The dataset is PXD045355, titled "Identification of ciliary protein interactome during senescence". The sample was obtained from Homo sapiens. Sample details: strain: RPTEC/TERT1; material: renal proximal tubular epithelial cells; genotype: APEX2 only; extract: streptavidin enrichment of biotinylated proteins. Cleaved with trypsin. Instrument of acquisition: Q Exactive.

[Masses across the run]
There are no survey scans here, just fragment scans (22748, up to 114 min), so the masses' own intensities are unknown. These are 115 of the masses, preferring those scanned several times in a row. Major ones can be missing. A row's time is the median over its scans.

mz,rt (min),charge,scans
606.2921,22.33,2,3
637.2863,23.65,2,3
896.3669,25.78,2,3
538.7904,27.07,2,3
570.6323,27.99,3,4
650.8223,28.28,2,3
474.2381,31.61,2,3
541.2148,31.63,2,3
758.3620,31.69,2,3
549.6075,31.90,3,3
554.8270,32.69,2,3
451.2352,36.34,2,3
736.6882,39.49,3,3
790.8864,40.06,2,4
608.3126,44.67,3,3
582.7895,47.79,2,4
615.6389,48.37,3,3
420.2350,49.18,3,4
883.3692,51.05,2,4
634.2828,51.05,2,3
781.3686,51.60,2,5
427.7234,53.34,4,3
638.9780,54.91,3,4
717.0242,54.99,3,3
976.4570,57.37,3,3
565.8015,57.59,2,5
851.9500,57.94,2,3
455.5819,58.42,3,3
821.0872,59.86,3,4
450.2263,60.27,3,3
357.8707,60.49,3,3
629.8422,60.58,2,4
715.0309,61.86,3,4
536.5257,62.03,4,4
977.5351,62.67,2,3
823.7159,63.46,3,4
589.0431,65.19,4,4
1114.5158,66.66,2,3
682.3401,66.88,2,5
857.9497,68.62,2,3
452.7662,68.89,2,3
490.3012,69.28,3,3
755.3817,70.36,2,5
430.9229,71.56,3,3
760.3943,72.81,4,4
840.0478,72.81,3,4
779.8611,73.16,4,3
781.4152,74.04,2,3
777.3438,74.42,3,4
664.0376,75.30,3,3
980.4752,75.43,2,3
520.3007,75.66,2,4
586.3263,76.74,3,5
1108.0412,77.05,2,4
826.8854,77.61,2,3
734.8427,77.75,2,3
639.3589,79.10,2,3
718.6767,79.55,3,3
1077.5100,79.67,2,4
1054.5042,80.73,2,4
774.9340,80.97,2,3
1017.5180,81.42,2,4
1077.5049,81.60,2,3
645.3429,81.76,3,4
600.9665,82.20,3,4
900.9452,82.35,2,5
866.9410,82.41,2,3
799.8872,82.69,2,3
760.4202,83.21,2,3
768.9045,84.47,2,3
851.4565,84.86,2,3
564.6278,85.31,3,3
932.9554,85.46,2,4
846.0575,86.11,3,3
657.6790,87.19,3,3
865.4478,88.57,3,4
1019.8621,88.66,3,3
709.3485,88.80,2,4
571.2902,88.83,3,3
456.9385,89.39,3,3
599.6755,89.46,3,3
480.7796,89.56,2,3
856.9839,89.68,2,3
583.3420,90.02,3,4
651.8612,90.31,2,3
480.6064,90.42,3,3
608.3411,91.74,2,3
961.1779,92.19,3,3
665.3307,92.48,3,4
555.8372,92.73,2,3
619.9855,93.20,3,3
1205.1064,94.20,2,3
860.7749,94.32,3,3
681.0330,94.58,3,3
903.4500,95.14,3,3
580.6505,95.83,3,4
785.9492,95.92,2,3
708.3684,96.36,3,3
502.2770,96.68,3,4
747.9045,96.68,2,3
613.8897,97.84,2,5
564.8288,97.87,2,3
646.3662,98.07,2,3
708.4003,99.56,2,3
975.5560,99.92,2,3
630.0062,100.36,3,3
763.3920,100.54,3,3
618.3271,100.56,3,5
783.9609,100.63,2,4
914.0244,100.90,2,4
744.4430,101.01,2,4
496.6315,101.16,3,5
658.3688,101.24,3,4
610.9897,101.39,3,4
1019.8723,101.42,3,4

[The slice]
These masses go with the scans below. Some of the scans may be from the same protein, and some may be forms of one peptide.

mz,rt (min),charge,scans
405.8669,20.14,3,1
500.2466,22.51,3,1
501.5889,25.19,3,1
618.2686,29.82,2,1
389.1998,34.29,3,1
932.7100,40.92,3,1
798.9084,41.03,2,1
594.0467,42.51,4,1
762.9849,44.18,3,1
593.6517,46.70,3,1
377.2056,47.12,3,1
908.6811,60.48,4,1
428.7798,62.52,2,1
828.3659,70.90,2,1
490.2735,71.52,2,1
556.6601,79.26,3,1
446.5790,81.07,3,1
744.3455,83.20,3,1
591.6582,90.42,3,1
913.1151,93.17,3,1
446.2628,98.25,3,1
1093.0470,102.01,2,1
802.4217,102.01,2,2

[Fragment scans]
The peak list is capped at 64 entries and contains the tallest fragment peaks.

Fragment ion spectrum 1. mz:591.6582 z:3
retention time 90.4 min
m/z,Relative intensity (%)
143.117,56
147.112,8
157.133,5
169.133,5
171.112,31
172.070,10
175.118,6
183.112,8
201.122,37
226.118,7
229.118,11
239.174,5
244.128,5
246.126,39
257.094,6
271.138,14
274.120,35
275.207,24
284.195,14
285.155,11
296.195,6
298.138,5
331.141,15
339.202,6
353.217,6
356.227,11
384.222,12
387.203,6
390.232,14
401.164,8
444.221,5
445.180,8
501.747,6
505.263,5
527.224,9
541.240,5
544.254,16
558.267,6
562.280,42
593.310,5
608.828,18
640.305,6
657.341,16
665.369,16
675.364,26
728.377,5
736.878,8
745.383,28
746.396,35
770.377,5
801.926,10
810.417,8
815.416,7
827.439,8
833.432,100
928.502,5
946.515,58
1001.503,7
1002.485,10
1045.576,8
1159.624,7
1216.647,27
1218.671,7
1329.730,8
Interpretation: GLLC[Carbamidomethyl]LGNVISALGDDKK
Confidence: 99%
Could also be: none
Source protein: Chromosome-associated kinesin KIF4A (KIF4A, O95239) (or a close relative)
Interpreted peaks: 147.112 y1; 275.207 y2; 390.232 y3; 505.263 y4; 562.280 y5; 675.364 y6; 746.396 y7; 833.432 y8; 946.515 y9; 1045.576 y10; 1159.624 y11; 1216.647 y12; 608.828 y12++; 1329.730 y13; 665.369 y13++; 745.383 y14++; 801.926 y15++; 171.112 b2; 284.195 b3; 444.221 b4; 728.377 b7; 827.439 b8; 244.128 y4-H2O++; 815.416 y8-H2O; 928.502 y9-H2O; 736.878 y14-NH3++; 810.417 b8-NH3; 143.117 a2; 172.070 internal GN; 183.112 internal IS-H2O; 201.122 internal IS; 246.126 internal LC[Carbamidomethyl]-CO; 271.138 internal GNV; 274.120 internal LC[Carbamidomethyl]; 285.155 internal LGN; 331.141 internal C[Carbamidomethyl]LG; 384.222 internal LGNV; 387.203 internal LLC[Carbamidomethyl]; 401.164 internal LGDD

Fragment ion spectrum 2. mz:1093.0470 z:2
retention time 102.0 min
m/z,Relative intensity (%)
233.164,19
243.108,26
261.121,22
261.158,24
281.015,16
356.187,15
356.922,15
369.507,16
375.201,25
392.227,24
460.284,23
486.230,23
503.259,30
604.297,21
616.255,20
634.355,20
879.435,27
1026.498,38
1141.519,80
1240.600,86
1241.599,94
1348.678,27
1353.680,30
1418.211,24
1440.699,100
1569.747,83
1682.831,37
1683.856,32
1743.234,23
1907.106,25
Interpretation: IFNQLESIVDFNMSSALTR
Confidence: 99%
Could also be: none
Source protein: Zinc finger FYVE domain-containing protein 16 (ZFYVE16, Q7Z3T8)
Interpreted peaks: 460.284 y4; 634.355 y6; 879.435 y8; 1026.498 y9; 1141.519 y10; 1240.600 y11; 1353.680 y12; 1440.699 y13; 1569.747 y14; 1682.831 y15; 261.158 b2; 375.201 b3; 503.259 b4; 486.230 b4-NH3; 233.164 a2; 243.108 internal NQ; 1241.599 y11 M+1

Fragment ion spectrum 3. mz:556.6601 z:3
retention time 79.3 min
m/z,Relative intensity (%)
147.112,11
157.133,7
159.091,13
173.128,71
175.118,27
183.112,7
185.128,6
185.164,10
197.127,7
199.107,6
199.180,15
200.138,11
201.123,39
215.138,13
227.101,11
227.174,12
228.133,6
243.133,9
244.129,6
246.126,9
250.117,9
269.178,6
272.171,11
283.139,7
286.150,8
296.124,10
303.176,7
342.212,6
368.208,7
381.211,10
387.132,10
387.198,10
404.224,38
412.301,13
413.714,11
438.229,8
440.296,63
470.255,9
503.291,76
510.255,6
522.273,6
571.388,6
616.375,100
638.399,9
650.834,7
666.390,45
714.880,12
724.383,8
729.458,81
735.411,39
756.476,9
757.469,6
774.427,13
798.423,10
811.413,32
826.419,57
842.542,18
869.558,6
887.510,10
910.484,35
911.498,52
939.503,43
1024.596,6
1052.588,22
Interpretation: RLGIPEC[Carbamidomethyl]ILLVTQR
Confidence: 99%
Could also be: none
Source protein: A-kinase anchor protein 13 (AKAP13, Q12802)
Interpreted peaks: 175.118 y1; 303.176 y2; 404.224 y3; 503.291 y4; 616.375 y5; 729.458 y6; 842.542 y7; 440.296 b4; 269.178 b5++; 666.390 b6; 826.419 b7; 413.714 b7++; 939.503 b8; 470.255 b8++; 1052.588 b9; 286.150 y2-NH3; 387.198 y3-NH3; 412.301 a4; 638.399 a6; 798.423 a7; 1024.596 a9; 173.128 internal VT-CO; 183.112 internal VT-H2O; 199.107 internal PE-CO; 199.180 internal IL-CO; 201.123 internal VT; 227.101 internal PE; 227.174 internal IL; 387.132 internal PEC[Carbamidomethyl]

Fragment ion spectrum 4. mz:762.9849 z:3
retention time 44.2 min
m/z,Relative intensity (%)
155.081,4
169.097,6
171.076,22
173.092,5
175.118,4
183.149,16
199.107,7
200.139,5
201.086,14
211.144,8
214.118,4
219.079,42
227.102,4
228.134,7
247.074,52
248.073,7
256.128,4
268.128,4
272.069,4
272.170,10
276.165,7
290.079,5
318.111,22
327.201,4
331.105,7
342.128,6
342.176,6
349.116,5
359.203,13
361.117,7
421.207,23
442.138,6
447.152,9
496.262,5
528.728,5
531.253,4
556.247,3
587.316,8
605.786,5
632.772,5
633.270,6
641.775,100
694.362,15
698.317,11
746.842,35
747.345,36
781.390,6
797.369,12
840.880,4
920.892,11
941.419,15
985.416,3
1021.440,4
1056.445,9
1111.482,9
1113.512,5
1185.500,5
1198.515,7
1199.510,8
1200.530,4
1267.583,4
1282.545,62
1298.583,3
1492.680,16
Interpretation: DMAEC[Carbamidomethyl]STPLPEDC[Carbamidomethyl]SPTHSPR
Confidence: 99%
Could also be: none
Source protein: A-kinase anchor protein 13 (AKAP13, Q12802)
Interpreted peaks: 175.118 y1; 272.170 y2; 359.203 y3; 496.262 y4; 694.362 y6; 781.390 y7; 941.419 y8; 1056.445 y9; 528.728 y9++; 1185.500 y10; 1282.545 y11; 641.775 y11++; 698.317 y12++; 1492.680 y13; 746.842 y13++; 797.369 y14++; 840.880 y15++; 920.892 y16++; 985.416 y17++; 247.074 b2; 318.111 b3; 447.152 b4; 342.176 y3-NH3; 632.772 y11-H2O++; 219.079 a2; 173.092 internal AE-CO; 183.149 internal PL-CO; 199.107 internal TP; 201.086 internal AE; 211.144 internal PL; 227.102 internal PE; 272.069 internal EC[Carbamidomethyl]-H2O; 290.079 internal EC[Carbamidomethyl]; 331.105 internal C[Carbamidomethyl]ST-H2O; 342.128 internal PED; 349.116 internal C[Carbamidomethyl]ST; 361.117 internal AEC[Carbamidomethyl]; 633.270 y11-H2O++ M+1; 747.345 y13++ M+1

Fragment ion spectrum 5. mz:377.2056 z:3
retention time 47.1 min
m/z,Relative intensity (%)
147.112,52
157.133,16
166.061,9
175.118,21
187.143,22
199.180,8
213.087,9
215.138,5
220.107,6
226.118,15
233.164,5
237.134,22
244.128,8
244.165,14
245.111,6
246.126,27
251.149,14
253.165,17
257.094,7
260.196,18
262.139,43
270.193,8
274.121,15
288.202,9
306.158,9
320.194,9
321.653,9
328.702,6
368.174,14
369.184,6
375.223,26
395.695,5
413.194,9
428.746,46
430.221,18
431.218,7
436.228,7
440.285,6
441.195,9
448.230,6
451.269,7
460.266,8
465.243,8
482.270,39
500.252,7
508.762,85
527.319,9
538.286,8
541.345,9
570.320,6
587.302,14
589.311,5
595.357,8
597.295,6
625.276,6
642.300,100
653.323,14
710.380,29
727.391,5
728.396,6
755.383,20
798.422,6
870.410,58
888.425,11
Interpretation: LC[Carbamidomethyl]LRPDIDK
Confidence: 99%
Could also be: none
Source protein: 1-phosphatidylinositol 4,5-bisphosphate phosphodiesterase beta-3 (PLCB3, Q01970)
Interpreted peaks: 147.112 y1; 262.139 y2; 375.223 y3; 587.302 y5; 428.746 y7++; 508.762 y8++; 274.121 b2; 755.383 b6; 244.128 y2-H2O; 245.111 y2-NH3; 500.252 y8-NH3++; 246.126 a2; 727.391 a6; 369.184 internal RPD; 430.221 internal C[Carbamidomethyl]LR; 441.195 internal PDID; 482.270 internal LRPD

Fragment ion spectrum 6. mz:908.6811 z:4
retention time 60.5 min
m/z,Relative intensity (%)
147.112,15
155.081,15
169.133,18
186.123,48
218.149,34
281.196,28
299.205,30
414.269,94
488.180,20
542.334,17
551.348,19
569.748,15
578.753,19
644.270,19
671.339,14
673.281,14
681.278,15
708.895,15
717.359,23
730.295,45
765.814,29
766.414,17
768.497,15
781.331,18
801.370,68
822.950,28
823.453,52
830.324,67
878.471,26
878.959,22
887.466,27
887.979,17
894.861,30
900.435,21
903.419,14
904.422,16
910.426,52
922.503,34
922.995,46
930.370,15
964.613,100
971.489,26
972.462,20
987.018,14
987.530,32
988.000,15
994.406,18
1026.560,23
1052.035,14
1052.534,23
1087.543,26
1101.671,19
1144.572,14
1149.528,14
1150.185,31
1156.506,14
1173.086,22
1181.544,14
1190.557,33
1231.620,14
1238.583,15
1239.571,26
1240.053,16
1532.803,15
Interpretation: GKLEGADHSC[Carbamidomethyl]TMGDAEEAQIDDEAHPVLLQPVAK
Confidence: 99%
Could also be: none
Source protein: A-kinase anchor protein 13 (AKAP13, Q12802)
Interpreted peaks: 147.112 y1; 218.149 y2; 414.269 y4; 542.334 y5; 768.497 y7; 964.613 y9; 1101.671 y10; 551.348 y10++; 708.895 y13++; 766.414 y14++; 822.950 y15++; 922.503 y17++; 987.018 y18++; 1144.572 y21++; 1173.086 y22++; 1238.583 y23++; 1149.528 y32+++; 186.123 b2; 299.205 b3; 671.339 b7; 1156.506 b11; 578.753 b11++; 644.270 b12++; 730.295 b14++; 765.814 b15++; 830.324 b16++; 894.861 b17++; 930.370 b18++; 994.406 b19++; 878.471 y16-NH3++; 281.196 b3-H2O; 569.748 b11-H2O++; 904.422 precursor-NH3++++; 823.453 y15++ M+1

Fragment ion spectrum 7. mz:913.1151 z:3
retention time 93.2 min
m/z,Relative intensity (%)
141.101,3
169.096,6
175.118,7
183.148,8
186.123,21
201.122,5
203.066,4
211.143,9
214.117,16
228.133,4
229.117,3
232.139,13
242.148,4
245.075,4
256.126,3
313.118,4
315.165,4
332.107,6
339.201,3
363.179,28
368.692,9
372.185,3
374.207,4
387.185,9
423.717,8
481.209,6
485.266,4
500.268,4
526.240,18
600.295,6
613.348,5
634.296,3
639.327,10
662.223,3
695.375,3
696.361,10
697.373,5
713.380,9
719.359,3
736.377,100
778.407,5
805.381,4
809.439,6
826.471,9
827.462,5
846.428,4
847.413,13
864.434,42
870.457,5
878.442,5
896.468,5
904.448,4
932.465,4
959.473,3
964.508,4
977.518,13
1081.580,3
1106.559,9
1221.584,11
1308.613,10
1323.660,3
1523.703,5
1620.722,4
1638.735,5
Interpretation: NVTGLDLLSSVDGGTSDEIQPLYMGR
Confidence: 99%
Could also be: none
Source protein: Zinc finger FYVE domain-containing protein 16 (ZFYVE16, Q7Z3T8)
Interpreted peaks: 175.118 y1; 232.139 y2; 363.179 y3; 526.240 y4; 639.327 y5; 736.377 y6; 368.692 y6++; 864.434 y7; 977.518 y8; 1106.559 y9; 1221.584 y10; 1308.613 y11; 1523.703 y14; 1638.735 y15; 214.117 b2; 315.165 b3; 372.185 b4; 485.266 b5; 600.295 b6; 713.380 b7; 847.413 y7-NH3; 1620.722 y15-H2O; 809.439 b8-NH3; 896.468 b9-NH3; 1081.580 b11-H2O; 186.123 a2; 183.148 internal PL-CO; 201.122 internal VT; 203.066 internal SD; 211.143 internal PL; 229.117 internal LD; 242.148 internal IQ; 245.075 internal DE; 332.107 internal SDE; 339.201 internal IQP; 374.207 internal PLY; 387.185 internal TGLD

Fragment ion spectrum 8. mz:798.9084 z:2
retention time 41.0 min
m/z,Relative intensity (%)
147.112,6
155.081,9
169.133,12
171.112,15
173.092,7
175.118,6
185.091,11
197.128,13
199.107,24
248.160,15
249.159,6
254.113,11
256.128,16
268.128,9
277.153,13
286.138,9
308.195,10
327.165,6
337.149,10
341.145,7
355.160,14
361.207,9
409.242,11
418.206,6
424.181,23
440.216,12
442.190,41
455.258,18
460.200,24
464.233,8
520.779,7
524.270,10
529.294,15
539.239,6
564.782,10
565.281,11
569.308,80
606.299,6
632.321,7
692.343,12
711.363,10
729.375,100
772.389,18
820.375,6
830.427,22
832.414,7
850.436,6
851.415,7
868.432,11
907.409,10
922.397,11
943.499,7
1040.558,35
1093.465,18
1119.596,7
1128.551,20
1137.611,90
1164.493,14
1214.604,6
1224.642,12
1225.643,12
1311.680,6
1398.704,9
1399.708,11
Interpretation: TPSSSPPITPPASETK
Confidence: 99%
Could also be: none
Source protein: Denticleless protein homolog (DTL, Q9NZJ0)
Interpreted peaks: 147.112 y1; 248.160 y2; 464.233 y4; 632.321 y6; 729.375 y7; 830.427 y8; 943.499 y9; 1040.558 y10; 520.779 y10++; 1137.611 y11; 569.308 y11++; 1224.642 y12; 1311.680 y13; 1398.704 y14; 199.107 b2; 286.138 b3; 460.200 b5; 868.432 b9; 711.363 y7-H2O; 1119.596 y11-H2O; 268.128 b3-H2O; 355.160 b4-H2O; 442.190 b5-H2O; 539.239 b6-H2O; 850.436 b9-H2O; 171.112 a2; 185.091 internal PS; 256.128 internal PAS; 308.195 internal PPI; 409.242 internal PPIT; 1225.643 y12 M+1; 1399.708 y14 M+1

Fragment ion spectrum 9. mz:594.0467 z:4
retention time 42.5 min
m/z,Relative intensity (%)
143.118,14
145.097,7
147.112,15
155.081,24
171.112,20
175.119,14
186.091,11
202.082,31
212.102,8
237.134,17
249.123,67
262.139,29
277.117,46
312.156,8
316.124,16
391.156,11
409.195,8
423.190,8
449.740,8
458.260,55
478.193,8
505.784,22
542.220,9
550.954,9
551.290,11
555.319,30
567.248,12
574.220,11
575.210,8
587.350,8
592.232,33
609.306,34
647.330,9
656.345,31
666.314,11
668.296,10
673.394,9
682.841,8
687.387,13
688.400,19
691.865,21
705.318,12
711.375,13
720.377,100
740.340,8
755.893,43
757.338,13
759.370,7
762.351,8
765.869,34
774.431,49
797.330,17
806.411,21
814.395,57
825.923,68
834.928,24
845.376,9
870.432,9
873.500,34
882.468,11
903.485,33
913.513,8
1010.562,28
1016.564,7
Interpretation: FENSNIGTAGASDVHVTSKPVDK
Confidence: 99%
Could also be: none
Source protein: A-kinase anchor protein 13 (AKAP13, Q12802)
Interpreted peaks: 147.112 y1; 262.139 y2; 458.260 y4; 673.394 y6; 774.431 y7; 873.500 y8; 1010.562 y9; 505.784 y9++; 555.319 y10++; 656.345 y12++; 691.865 y13++; 720.377 y14++; 755.893 y15++; 806.411 y16++; 834.928 y17++; 277.117 b2; 391.156 b3; 478.193 b4; 592.232 b5; 705.318 b6; 711.375 y14-H2O++; 825.923 y17-H2O++; 882.468 y18-H2O++; 574.220 b5-H2O; 575.210 b5-NH3; 845.376 b8-H2O; 249.123 a2; 143.118 internal IG-CO; 171.112 internal IG; 202.082 internal NS; 237.134 internal VH; 312.156 internal PVD; 316.124 internal NSN

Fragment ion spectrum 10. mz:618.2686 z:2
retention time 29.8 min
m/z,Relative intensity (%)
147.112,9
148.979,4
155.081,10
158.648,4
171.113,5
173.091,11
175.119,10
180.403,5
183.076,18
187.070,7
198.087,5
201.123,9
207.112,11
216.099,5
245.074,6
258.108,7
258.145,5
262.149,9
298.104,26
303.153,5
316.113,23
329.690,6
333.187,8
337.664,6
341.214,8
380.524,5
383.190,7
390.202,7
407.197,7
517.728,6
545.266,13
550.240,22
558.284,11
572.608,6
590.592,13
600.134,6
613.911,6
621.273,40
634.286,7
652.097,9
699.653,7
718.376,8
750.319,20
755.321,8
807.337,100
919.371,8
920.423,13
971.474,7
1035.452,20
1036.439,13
Interpretation: EADLGEAC[Carbamidomethyl]QSR
Confidence: 99%
Could also be: none
Source protein: Kinesin-like protein KIF24 (KIF24, Q5T7B8)
Interpreted peaks: 175.119 y1; 262.149 y2; 550.240 y4; 621.273 y5; 750.319 y6; 807.337 y7; 920.423 y8; 1035.452 y9; 316.113 b3; 183.076 b2-H2O; 298.104 b3-H2O; 173.091 a2; 171.113 internal LG; 187.070 internal AD; 198.087 internal QS-H2O; 216.099 internal QS; 258.108 internal GEA

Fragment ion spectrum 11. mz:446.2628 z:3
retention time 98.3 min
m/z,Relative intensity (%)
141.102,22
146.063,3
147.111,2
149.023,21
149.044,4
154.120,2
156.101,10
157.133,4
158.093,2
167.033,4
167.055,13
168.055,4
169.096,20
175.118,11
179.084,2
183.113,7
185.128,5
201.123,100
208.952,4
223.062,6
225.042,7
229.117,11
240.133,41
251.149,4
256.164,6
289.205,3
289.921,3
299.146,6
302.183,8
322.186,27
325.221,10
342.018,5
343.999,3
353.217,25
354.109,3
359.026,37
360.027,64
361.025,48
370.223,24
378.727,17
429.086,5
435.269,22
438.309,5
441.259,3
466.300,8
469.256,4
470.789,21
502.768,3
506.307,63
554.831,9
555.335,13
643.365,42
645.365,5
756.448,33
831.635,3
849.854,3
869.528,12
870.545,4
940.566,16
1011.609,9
Interpretation: DIPAAILHAFLR
Confidence: 99%
Could also be: none
Source protein: Up-regulator of cell proliferation (URGCP, Q8TCY9)
Interpreted peaks: 175.118 y1; 435.269 y3; 506.307 y4; 643.365 y5; 322.186 y5++; 756.448 y6; 378.727 y6++; 869.528 y7; 940.566 y8; 470.789 y8++; 1011.609 y9; 554.831 y10++; 370.223 y10+++; 229.117 b2; 158.093 y1-NH3; 201.123 a2; 141.102 internal PA-CO; 157.133 internal AI-CO; 169.096 internal PA; 185.128 internal AI; 240.133 internal PAA; 251.149 internal LH; 256.164 internal AAI; 353.217 internal IPAA; 466.300 internal PAAIL; 469.256 internal LHAF

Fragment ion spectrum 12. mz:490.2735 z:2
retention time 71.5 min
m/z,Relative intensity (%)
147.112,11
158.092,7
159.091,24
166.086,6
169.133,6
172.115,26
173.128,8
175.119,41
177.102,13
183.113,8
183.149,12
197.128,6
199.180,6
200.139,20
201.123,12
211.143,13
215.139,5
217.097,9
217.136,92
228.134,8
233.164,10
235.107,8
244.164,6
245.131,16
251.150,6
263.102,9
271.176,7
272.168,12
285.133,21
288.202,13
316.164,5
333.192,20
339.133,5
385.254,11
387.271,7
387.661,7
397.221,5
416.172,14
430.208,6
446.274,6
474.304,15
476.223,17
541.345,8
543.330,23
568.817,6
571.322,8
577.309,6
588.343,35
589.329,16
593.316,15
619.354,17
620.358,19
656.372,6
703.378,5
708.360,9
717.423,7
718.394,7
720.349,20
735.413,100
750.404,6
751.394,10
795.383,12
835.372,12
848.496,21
Interpretation: MLFNSVLR
Confidence: 99%
Could also be: none
Source protein: Denticleless protein homolog (DTL, Q9NZJ0)
Interpreted peaks: 175.119 y1; 288.202 y2; 387.271 y3; 474.304 y4; 588.343 y5; 735.413 y6; 848.496 y7; 245.131 b2; 158.092 y1-NH3; 271.176 y2-NH3; 571.322 y5-NH3; 217.136 a2

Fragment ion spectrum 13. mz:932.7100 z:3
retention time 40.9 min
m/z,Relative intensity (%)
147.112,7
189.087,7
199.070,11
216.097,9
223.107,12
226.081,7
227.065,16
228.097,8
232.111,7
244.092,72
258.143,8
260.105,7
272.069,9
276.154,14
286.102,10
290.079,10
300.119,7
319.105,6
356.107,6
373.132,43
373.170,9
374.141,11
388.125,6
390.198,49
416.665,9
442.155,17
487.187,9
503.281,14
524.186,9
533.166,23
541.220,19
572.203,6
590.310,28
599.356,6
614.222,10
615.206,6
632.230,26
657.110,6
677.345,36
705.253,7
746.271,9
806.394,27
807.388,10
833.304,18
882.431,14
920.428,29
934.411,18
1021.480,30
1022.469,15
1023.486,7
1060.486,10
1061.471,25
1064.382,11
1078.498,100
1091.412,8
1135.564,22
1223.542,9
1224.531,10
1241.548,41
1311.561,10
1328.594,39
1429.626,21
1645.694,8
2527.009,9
Interpretation: DQEC[Carbamidomethyl]VNSC[Carbamidomethyl]ASSETSYGTNESSLNEK
Confidence: 99%
Could also be: none
Source protein: Zinc finger FYVE domain-containing protein 16 (ZFYVE16, Q7Z3T8)
Interpreted peaks: 147.112 y1; 276.154 y2; 390.198 y3; 503.281 y4; 590.310 y5; 677.345 y6; 806.394 y7; 920.428 y8; 1021.480 y9; 1078.498 y10; 1241.548 y11; 1328.594 y12; 1429.626 y13; 1645.694 y15; 244.092 b2; 373.132 b3; 533.166 b4; 632.230 b5; 746.271 b6; 833.304 b7; 1064.382 b9; 258.143 y2-H2O; 373.170 y3-NH3; 1060.486 y10-H2O; 1061.471 y10-NH3; 1223.542 y11-H2O; 1224.531 y11-NH3; 1311.561 y12-NH3; 226.081 b2-H2O; 227.065 b2-NH3; 356.107 b3-NH3; 614.222 b5-H2O; 615.206 b5-NH3; 216.097 a2; 189.087 internal TS; 232.111 internal C[Carbamidomethyl]V-CO; 260.105 internal C[Carbamidomethyl]V; 272.069 internal EC[Carbamidomethyl]-H2O; 290.079 internal EC[Carbamidomethyl]; 319.105 internal SC[Carbamidomethyl]A

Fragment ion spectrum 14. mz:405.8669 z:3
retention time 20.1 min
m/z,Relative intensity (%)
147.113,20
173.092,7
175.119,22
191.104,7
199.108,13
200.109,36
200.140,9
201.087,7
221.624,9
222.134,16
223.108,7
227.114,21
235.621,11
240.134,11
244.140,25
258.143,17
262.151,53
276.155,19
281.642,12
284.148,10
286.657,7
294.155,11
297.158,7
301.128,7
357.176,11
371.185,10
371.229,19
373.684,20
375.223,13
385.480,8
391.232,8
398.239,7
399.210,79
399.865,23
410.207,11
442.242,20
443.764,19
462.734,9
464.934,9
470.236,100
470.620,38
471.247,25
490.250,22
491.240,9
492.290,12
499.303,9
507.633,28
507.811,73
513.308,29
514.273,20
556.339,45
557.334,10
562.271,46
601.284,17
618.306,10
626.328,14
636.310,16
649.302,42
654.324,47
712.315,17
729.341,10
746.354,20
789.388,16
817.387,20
Interpretation: SRPEPSYHSR
Confidence: 99%
Could also be: none
Source protein: Protein Smaug homolog 2 (SAMD4B, Q5PRF9)
Interpreted peaks: 175.119 y1; 262.151 y2; 399.210 y3; 200.109 y3++; 562.271 y4; 281.642 y4++; 649.302 y5; 746.354 y6; 373.684 y6++; 244.140 b2; 470.236 b4; 235.621 b4++; 284.148 b5++; 654.324 b6; 817.387 b7; 191.104 y3-H2O++; 729.341 y6-NH3; 227.114 b2-NH3; 636.310 b6-H2O; 442.242 a4; 626.328 a6; 789.388 a7; 399.865 precursor-H2O+++; 301.128 internal YH

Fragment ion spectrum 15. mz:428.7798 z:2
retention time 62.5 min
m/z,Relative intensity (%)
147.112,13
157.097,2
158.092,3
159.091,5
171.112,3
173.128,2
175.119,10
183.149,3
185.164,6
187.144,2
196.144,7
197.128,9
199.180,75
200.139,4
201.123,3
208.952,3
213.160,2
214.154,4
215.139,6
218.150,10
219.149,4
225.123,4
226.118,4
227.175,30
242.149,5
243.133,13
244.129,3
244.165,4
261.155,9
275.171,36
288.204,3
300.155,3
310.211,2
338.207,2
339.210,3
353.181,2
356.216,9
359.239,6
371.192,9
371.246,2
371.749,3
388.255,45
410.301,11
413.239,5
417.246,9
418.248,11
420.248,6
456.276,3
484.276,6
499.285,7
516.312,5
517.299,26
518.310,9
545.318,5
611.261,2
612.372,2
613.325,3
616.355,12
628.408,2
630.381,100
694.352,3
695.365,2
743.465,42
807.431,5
Interpretation: ILLEIGAK
Confidence: 99%
Could also be: none
Source protein: 1-phosphatidylinositol 4,5-bisphosphate phosphodiesterase beta-3 (PLCB3, Q01970)
Interpreted peaks: 147.112 y1; 218.150 y2; 275.171 y3; 388.255 y4; 517.299 y5; 630.381 y6; 743.465 y7; 227.175 b2; 200.139 y2-H2O; 201.123 y2-NH3; 499.285 y5-H2O; 612.372 y6-H2O; 199.180 a2; 171.112 internal IG; 215.139 internal LE-CO; 225.123 internal LE-H2O; 242.149 internal IGA; 243.133 internal LE; 300.155 internal EIG; 338.207 internal LLE-H2O; 356.216 internal LLE; 371.192 internal EIGA; 413.239 internal LEIG

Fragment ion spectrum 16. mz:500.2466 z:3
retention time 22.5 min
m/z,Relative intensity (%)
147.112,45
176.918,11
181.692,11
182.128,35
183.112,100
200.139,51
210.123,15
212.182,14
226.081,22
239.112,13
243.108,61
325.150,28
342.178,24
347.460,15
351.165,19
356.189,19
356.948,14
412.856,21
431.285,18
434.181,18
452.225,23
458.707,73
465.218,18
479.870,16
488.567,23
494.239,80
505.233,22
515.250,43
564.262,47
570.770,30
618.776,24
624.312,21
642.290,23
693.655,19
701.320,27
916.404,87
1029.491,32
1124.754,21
Interpretation: QVNQISGAHNTSDK
Confidence: 90%
Could also be: none
Source protein: Denticleless protein homolog (DTL, Q9NZJ0)
Interpreted peaks: 147.112 y1; 564.262 y5; 701.320 y6; 351.165 y6++; 916.404 y9; 458.707 y9++; 1029.491 y10; 515.250 y10++; 342.178 b3; 570.770 y11-NH3++; 210.123 b2-H2O; 325.150 b3-NH3; 452.225 b4-H2O; 200.139 a2; 494.239 precursor-H2O+++; 243.108 internal NQ; 356.189 internal NQI

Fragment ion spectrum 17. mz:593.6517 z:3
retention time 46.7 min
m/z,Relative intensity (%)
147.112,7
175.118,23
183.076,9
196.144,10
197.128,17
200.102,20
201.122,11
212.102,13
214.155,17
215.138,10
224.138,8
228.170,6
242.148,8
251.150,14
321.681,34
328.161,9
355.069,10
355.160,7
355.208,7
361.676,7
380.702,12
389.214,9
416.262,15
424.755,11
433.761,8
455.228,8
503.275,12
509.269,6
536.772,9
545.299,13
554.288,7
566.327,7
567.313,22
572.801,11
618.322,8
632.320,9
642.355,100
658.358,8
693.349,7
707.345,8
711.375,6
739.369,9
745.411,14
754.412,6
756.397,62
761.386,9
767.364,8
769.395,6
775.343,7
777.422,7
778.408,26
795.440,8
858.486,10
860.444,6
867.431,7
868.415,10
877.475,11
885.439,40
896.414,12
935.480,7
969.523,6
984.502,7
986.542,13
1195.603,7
Interpretation: QLVKDPNVENPEQIR
Confidence: 99%
Could also be: none
Source protein: Telomerase-binding protein EST1A (SMG6, Q86US8)
Interpreted peaks: 175.118 y1; 416.262 y3; 545.299 y4; 642.355 y5; 321.681 y5++; 756.397 y6; 885.439 y7; 984.502 y8; 1195.603 y10; 769.395 y13++; 242.148 b2; 795.440 b7; 739.369 y6-NH3; 867.431 y7-H2O; 868.415 y7-NH3; 224.138 b2-H2O; 566.327 b5-H2O; 567.313 b5-NH3; 777.422 b7-H2O; 778.408 b7-NH3; 389.214 b7-H2O++; 877.475 b8-NH3; 503.275 b9-H2O++; 214.155 a2; 212.102 internal PN; 228.170 internal VK; 355.160 internal PEQ

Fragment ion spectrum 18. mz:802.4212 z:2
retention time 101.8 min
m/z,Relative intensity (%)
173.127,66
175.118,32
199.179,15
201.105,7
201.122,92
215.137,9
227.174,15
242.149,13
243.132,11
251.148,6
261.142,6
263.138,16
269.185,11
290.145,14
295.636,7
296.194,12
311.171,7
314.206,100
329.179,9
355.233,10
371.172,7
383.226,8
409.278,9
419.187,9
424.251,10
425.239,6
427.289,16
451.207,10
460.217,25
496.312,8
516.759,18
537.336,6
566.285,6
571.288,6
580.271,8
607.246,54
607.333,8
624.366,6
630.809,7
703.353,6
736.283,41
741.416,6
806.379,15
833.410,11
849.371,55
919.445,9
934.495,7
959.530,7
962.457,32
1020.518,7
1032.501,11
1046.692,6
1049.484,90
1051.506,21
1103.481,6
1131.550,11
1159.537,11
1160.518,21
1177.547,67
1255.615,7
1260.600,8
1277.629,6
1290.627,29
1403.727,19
Interpretation: SILLQSLIEGMEDR
Confidence: 99%
Could also be: none
Source protein: Zinc finger FYVE domain-containing protein 16 (ZFYVE16, Q7Z3T8)
Interpreted peaks: 175.118 y1; 290.145 y2; 419.187 y3; 607.246 y5; 736.283 y6; 849.371 y7; 962.457 y8; 1049.484 y9; 1177.547 y10; 1290.627 y11; 201.122 b2; 314.206 b3; 427.289 b4; 1159.537 y10-H2O; 1160.518 y10-NH3; 580.271 y10-H2O++; 296.194 b3-H2O; 409.278 b4-H2O; 537.336 b5-H2O; 624.366 b6-H2O; 173.127 a2; 199.179 internal IL-CO; 215.137 internal IE-CO; 227.174 internal IL; 242.149 internal LQ; 243.132 internal IE; 311.171 internal LQS-H2O; 329.179 internal LQS; 355.233 internal LLQ

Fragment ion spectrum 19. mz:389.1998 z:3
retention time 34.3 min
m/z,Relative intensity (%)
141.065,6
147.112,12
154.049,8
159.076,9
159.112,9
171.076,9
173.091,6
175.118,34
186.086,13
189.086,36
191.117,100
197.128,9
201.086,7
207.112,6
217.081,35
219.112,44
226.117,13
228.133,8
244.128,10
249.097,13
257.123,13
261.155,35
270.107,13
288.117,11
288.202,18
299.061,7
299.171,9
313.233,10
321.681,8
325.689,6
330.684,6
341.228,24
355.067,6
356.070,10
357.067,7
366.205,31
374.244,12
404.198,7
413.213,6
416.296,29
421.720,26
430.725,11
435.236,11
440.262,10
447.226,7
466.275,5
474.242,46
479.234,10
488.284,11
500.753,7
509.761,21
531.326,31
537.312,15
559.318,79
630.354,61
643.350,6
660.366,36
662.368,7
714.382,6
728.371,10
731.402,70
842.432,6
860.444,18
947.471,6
Interpretation: FASEAEDKIR
Confidence: 99%
Could also be: none
Source protein: Leucine--tRNA ligase, cytoplasmic (LARS1, Q9P2J5)
Interpreted peaks: 175.118 y1; 288.202 y2; 416.296 y3; 531.326 y4; 660.366 y5; 330.684 y5++; 731.402 y6; 366.205 y6++; 860.444 y7; 430.725 y7++; 947.471 y8; 474.242 y8++; 509.761 y9++; 219.112 b2; 321.681 y5-H2O++; 714.382 y6-NH3; 842.432 y7-H2O; 421.720 y7-H2O++; 500.753 y9-H2O++; 191.117 a2; 141.065 internal AS-H2O; 159.076 internal AS; 173.091 internal EA-CO; 189.086 internal SE-CO; 201.086 internal EA; 217.081 internal SE; 244.128 internal DK; 270.107 internal ASE-H2O; 288.117 internal ASE

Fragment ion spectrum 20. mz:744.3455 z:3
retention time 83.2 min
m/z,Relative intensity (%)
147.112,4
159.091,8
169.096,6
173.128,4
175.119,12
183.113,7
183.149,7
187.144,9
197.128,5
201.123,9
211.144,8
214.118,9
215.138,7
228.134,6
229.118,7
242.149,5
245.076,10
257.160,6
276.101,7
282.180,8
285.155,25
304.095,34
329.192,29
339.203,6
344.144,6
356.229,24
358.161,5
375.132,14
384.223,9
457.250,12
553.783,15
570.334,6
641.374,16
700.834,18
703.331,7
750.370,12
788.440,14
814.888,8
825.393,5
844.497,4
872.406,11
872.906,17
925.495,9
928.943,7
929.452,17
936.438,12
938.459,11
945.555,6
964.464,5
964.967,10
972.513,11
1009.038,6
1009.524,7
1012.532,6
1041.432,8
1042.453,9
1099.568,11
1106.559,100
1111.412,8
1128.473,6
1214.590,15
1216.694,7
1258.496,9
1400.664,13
Interpretation: DGMALDEVWDSSHFALQPGR
Confidence: 99%
Could also be: none
Source protein: Obscurin-like protein 1 (OBSL1, O75147)
Interpreted peaks: 175.119 y1; 329.192 y3; 457.250 y4; 570.334 y5; 641.374 y6; 788.440 y7; 925.495 y8; 1012.532 y9; 1099.568 y10; 1214.590 y11; 1400.664 y12; 700.834 y12++; 750.370 y13++; 814.888 y14++; 872.406 y15++; 928.943 y16++; 964.464 y17++; 304.095 b3; 375.132 b4; 276.101 a3; 339.203 internal LQP; 344.144 internal DEV; 358.161 internal LDE; 159.091 immonium W; 872.906 y15++ M+1; 964.967 y17++ M+1

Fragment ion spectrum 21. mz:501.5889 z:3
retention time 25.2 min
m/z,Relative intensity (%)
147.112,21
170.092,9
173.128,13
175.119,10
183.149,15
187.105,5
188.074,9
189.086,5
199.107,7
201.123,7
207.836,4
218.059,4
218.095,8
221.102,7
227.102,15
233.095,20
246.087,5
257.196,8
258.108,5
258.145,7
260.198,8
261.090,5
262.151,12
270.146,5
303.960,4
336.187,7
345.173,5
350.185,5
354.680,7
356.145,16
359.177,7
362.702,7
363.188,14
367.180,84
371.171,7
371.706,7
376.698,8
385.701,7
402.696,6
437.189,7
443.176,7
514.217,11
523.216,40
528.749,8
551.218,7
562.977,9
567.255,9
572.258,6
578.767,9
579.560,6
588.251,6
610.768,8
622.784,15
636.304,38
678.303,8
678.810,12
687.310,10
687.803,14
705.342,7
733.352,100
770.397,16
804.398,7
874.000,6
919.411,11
Interpretation: KKPEESAPLC[Carbamidomethyl]SEK
Confidence: 99%
Could also be: none
Source protein: Kinesin-like protein KIF24 (KIF24, Q5T7B8)
Interpreted peaks: 147.112 y1; 363.188 y3; 523.216 y4; 636.304 y5; 733.352 y6; 367.180 y6++; 804.398 y7; 402.696 y7++; 257.196 b2; 350.185 b6++; 770.397 b7; 385.701 b7++; 258.145 y2-H2O; 345.173 y3-H2O; 376.698 b7-H2O++; 199.107 internal PE-CO; 227.102 internal PE; 356.145 internal PEE; 371.171 internal PLC[Carbamidomethyl]; 443.176 internal PEES

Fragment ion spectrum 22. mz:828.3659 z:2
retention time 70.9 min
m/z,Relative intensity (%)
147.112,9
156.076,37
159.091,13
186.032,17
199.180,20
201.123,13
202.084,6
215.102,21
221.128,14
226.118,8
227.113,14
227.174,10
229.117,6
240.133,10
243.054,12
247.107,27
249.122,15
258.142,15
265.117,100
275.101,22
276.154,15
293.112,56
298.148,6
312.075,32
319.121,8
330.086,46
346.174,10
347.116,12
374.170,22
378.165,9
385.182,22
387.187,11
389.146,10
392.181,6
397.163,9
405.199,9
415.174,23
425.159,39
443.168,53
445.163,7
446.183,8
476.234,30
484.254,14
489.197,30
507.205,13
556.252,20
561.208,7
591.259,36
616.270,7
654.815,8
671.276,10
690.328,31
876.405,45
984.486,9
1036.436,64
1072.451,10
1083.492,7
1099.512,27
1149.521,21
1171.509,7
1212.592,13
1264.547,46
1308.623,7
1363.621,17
Interpretation: EYVDIC[Carbamidomethyl]WVDAEEK
Confidence: 99%
Could also be: none
Source protein: Zinc finger FYVE domain-containing protein 16 (ZFYVE16, Q7Z3T8)
Interpreted peaks: 147.112 y1; 276.154 y2; 405.199 y3; 476.234 y4; 591.259 y5; 690.328 y6; 876.405 y7; 1036.436 y8; 1149.521 y9; 1264.547 y10; 1363.621 y11; 293.112 b2; 392.181 b3; 507.205 b4; 258.142 y2-H2O; 387.187 y3-H2O; 275.101 b2-H2O; 374.170 b3-H2O; 489.197 b4-H2O; 265.117 a2; 201.123 internal DI-CO; 215.102 internal VD; 229.117 internal DI; 319.121 internal C[Carbamidomethyl]W-CO; 347.116 internal C[Carbamidomethyl]W; 378.165 internal YVD; 389.146 internal DIC[Carbamidomethyl]; 446.183 internal C[Carbamidomethyl]WV; 561.208 internal C[Carbamidomethyl]WVD; 159.091 immonium W

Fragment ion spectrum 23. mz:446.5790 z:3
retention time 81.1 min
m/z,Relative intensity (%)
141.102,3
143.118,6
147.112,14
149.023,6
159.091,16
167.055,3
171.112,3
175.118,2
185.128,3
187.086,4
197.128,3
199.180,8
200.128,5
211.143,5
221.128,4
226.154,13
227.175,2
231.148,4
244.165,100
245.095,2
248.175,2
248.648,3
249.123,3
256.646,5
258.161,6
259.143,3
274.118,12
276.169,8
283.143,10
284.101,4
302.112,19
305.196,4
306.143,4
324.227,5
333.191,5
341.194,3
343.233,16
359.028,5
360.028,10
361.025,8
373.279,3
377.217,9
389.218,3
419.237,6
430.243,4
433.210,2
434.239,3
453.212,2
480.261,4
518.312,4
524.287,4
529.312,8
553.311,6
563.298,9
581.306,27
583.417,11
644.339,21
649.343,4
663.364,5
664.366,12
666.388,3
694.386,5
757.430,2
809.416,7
Interpretation: KFTFGLDWVPK
Confidence: 99%
Could also be: none
Source protein: Ubiquitin carboxyl-terminal hydrolase 5 (USP5, P45974) (or a close relative)
Interpreted peaks: 147.112 y1; 244.165 y2; 343.233 y3; 529.312 y4; 644.339 y5; 276.169 b2; 377.217 b3; 524.287 b4; 581.306 b5; 694.386 b6; 809.416 b7; 226.154 y2-H2O; 256.646 y4-NH3++; 258.161 b2-H2O; 259.143 b2-NH3; 563.298 b5-H2O; 248.175 a2; 553.311 a5; 143.118 internal GL-CO; 171.112 internal GL; 197.128 internal VP; 221.128 internal FT-CO; 249.123 internal FT; 274.118 internal DW-CO; 302.112 internal DW; 306.143 internal TFG; 433.210 internal FGLD; 453.212 internal FTFG; 159.091 immonium W

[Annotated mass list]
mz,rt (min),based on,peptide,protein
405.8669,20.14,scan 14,SRPEPSYHSR,SAMD4B
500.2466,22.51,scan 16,QVNQISGAHNTSDK,DTL
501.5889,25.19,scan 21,KKPEESAPLC[Carbamidomethyl]SEK,KIF24
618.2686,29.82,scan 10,EADLGEAC[Carbamidomethyl]QSR,KIF24
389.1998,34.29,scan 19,FASEAEDKIR,LARS1
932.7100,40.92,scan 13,DQEC[Carbamidomethyl]VNSC[Carbamidomethyl]ASSETSYGTNESSLNEK,ZFYVE16
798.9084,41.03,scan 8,TPSSSPPITPPASETK,DTL
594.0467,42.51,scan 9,FENSNIGTAGASDVHVTSKPVDK,AKAP13
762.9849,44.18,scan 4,DMAEC[Carbamidomethyl]STPLPEDC[Carbamidomethyl]SPTHSPR,AKAP13
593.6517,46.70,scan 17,QLVKDPNVENPEQIR,SMG6
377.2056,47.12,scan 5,LC[Carbamidomethyl]LRPDIDK,PLCB3
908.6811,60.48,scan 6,GKLEGADHSC[Carbamidomethyl]TMGDAEEAQIDDEAHPVLLQPVAK,AKAP13
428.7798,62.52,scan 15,ILLEIGAK,PLCB3
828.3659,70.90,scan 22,EYVDIC[Carbamidomethyl]WVDAEEK,ZFYVE16
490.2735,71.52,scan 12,MLFNSVLR,DTL
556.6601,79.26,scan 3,RLGIPEC[Carbamidomethyl]ILLVTQR,AKAP13
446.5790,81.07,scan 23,KFTFGLDWVPK,USP5 (or a close relative)
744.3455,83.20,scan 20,DGMALDEVWDSSHFALQPGR,OBSL1
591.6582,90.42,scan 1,GLLC[Carbamidomethyl]LGNVISALGDDKK,KIF4A (or a close relative)
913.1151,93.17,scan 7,NVTGLDLLSSVDGGTSDEIQPLYMGR,ZFYVE16
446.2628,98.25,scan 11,DIPAAILHAFLR,URGCP
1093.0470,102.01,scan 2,IFNQLESIVDFNMSSALTR,ZFYVE16
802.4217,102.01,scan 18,SILLQSLIEGMEDR,ZFYVE16

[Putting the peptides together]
- Scans 2, 7, 13, 18 and 22: 5 peptides of Zinc finger FYVE domain-containing protein 16 (ZFYVE16, Q7Z3T8). These scans cover residues 59-83, 96-121, 232-250, 441-454 and 1380-1392 of its 1539 residues.
- Scans 3, 4, 6 and 9: 4 peptides of A-kinase anchor protein 13 (AKAP13, Q12802). These scans cover residues 508-530, 1160-1193, 2136-2149 and 2385-2404 of its 2813 residues.
- Scans 5 and 15: 2 peptides of 1-phosphatidylinositol 4,5-bisphosphate phosphodiesterase beta-3 (PLCB3, Q01970). These scans cover residues 220-236 of its 1234 residues.
- Scans 8, 12 and 16: 3 peptides of Denticleless protein homolog (DTL, Q9NZJ0). These scans cover residues 1-8, 181-194 and 508-523 of its 730 residues.
- Scans 10 and 21: 2 peptides of Kinesin-like protein KIF24 (KIF24, Q5T7B8). These scans cover residues 660-672 and 1147-1157 of its 1368 residues.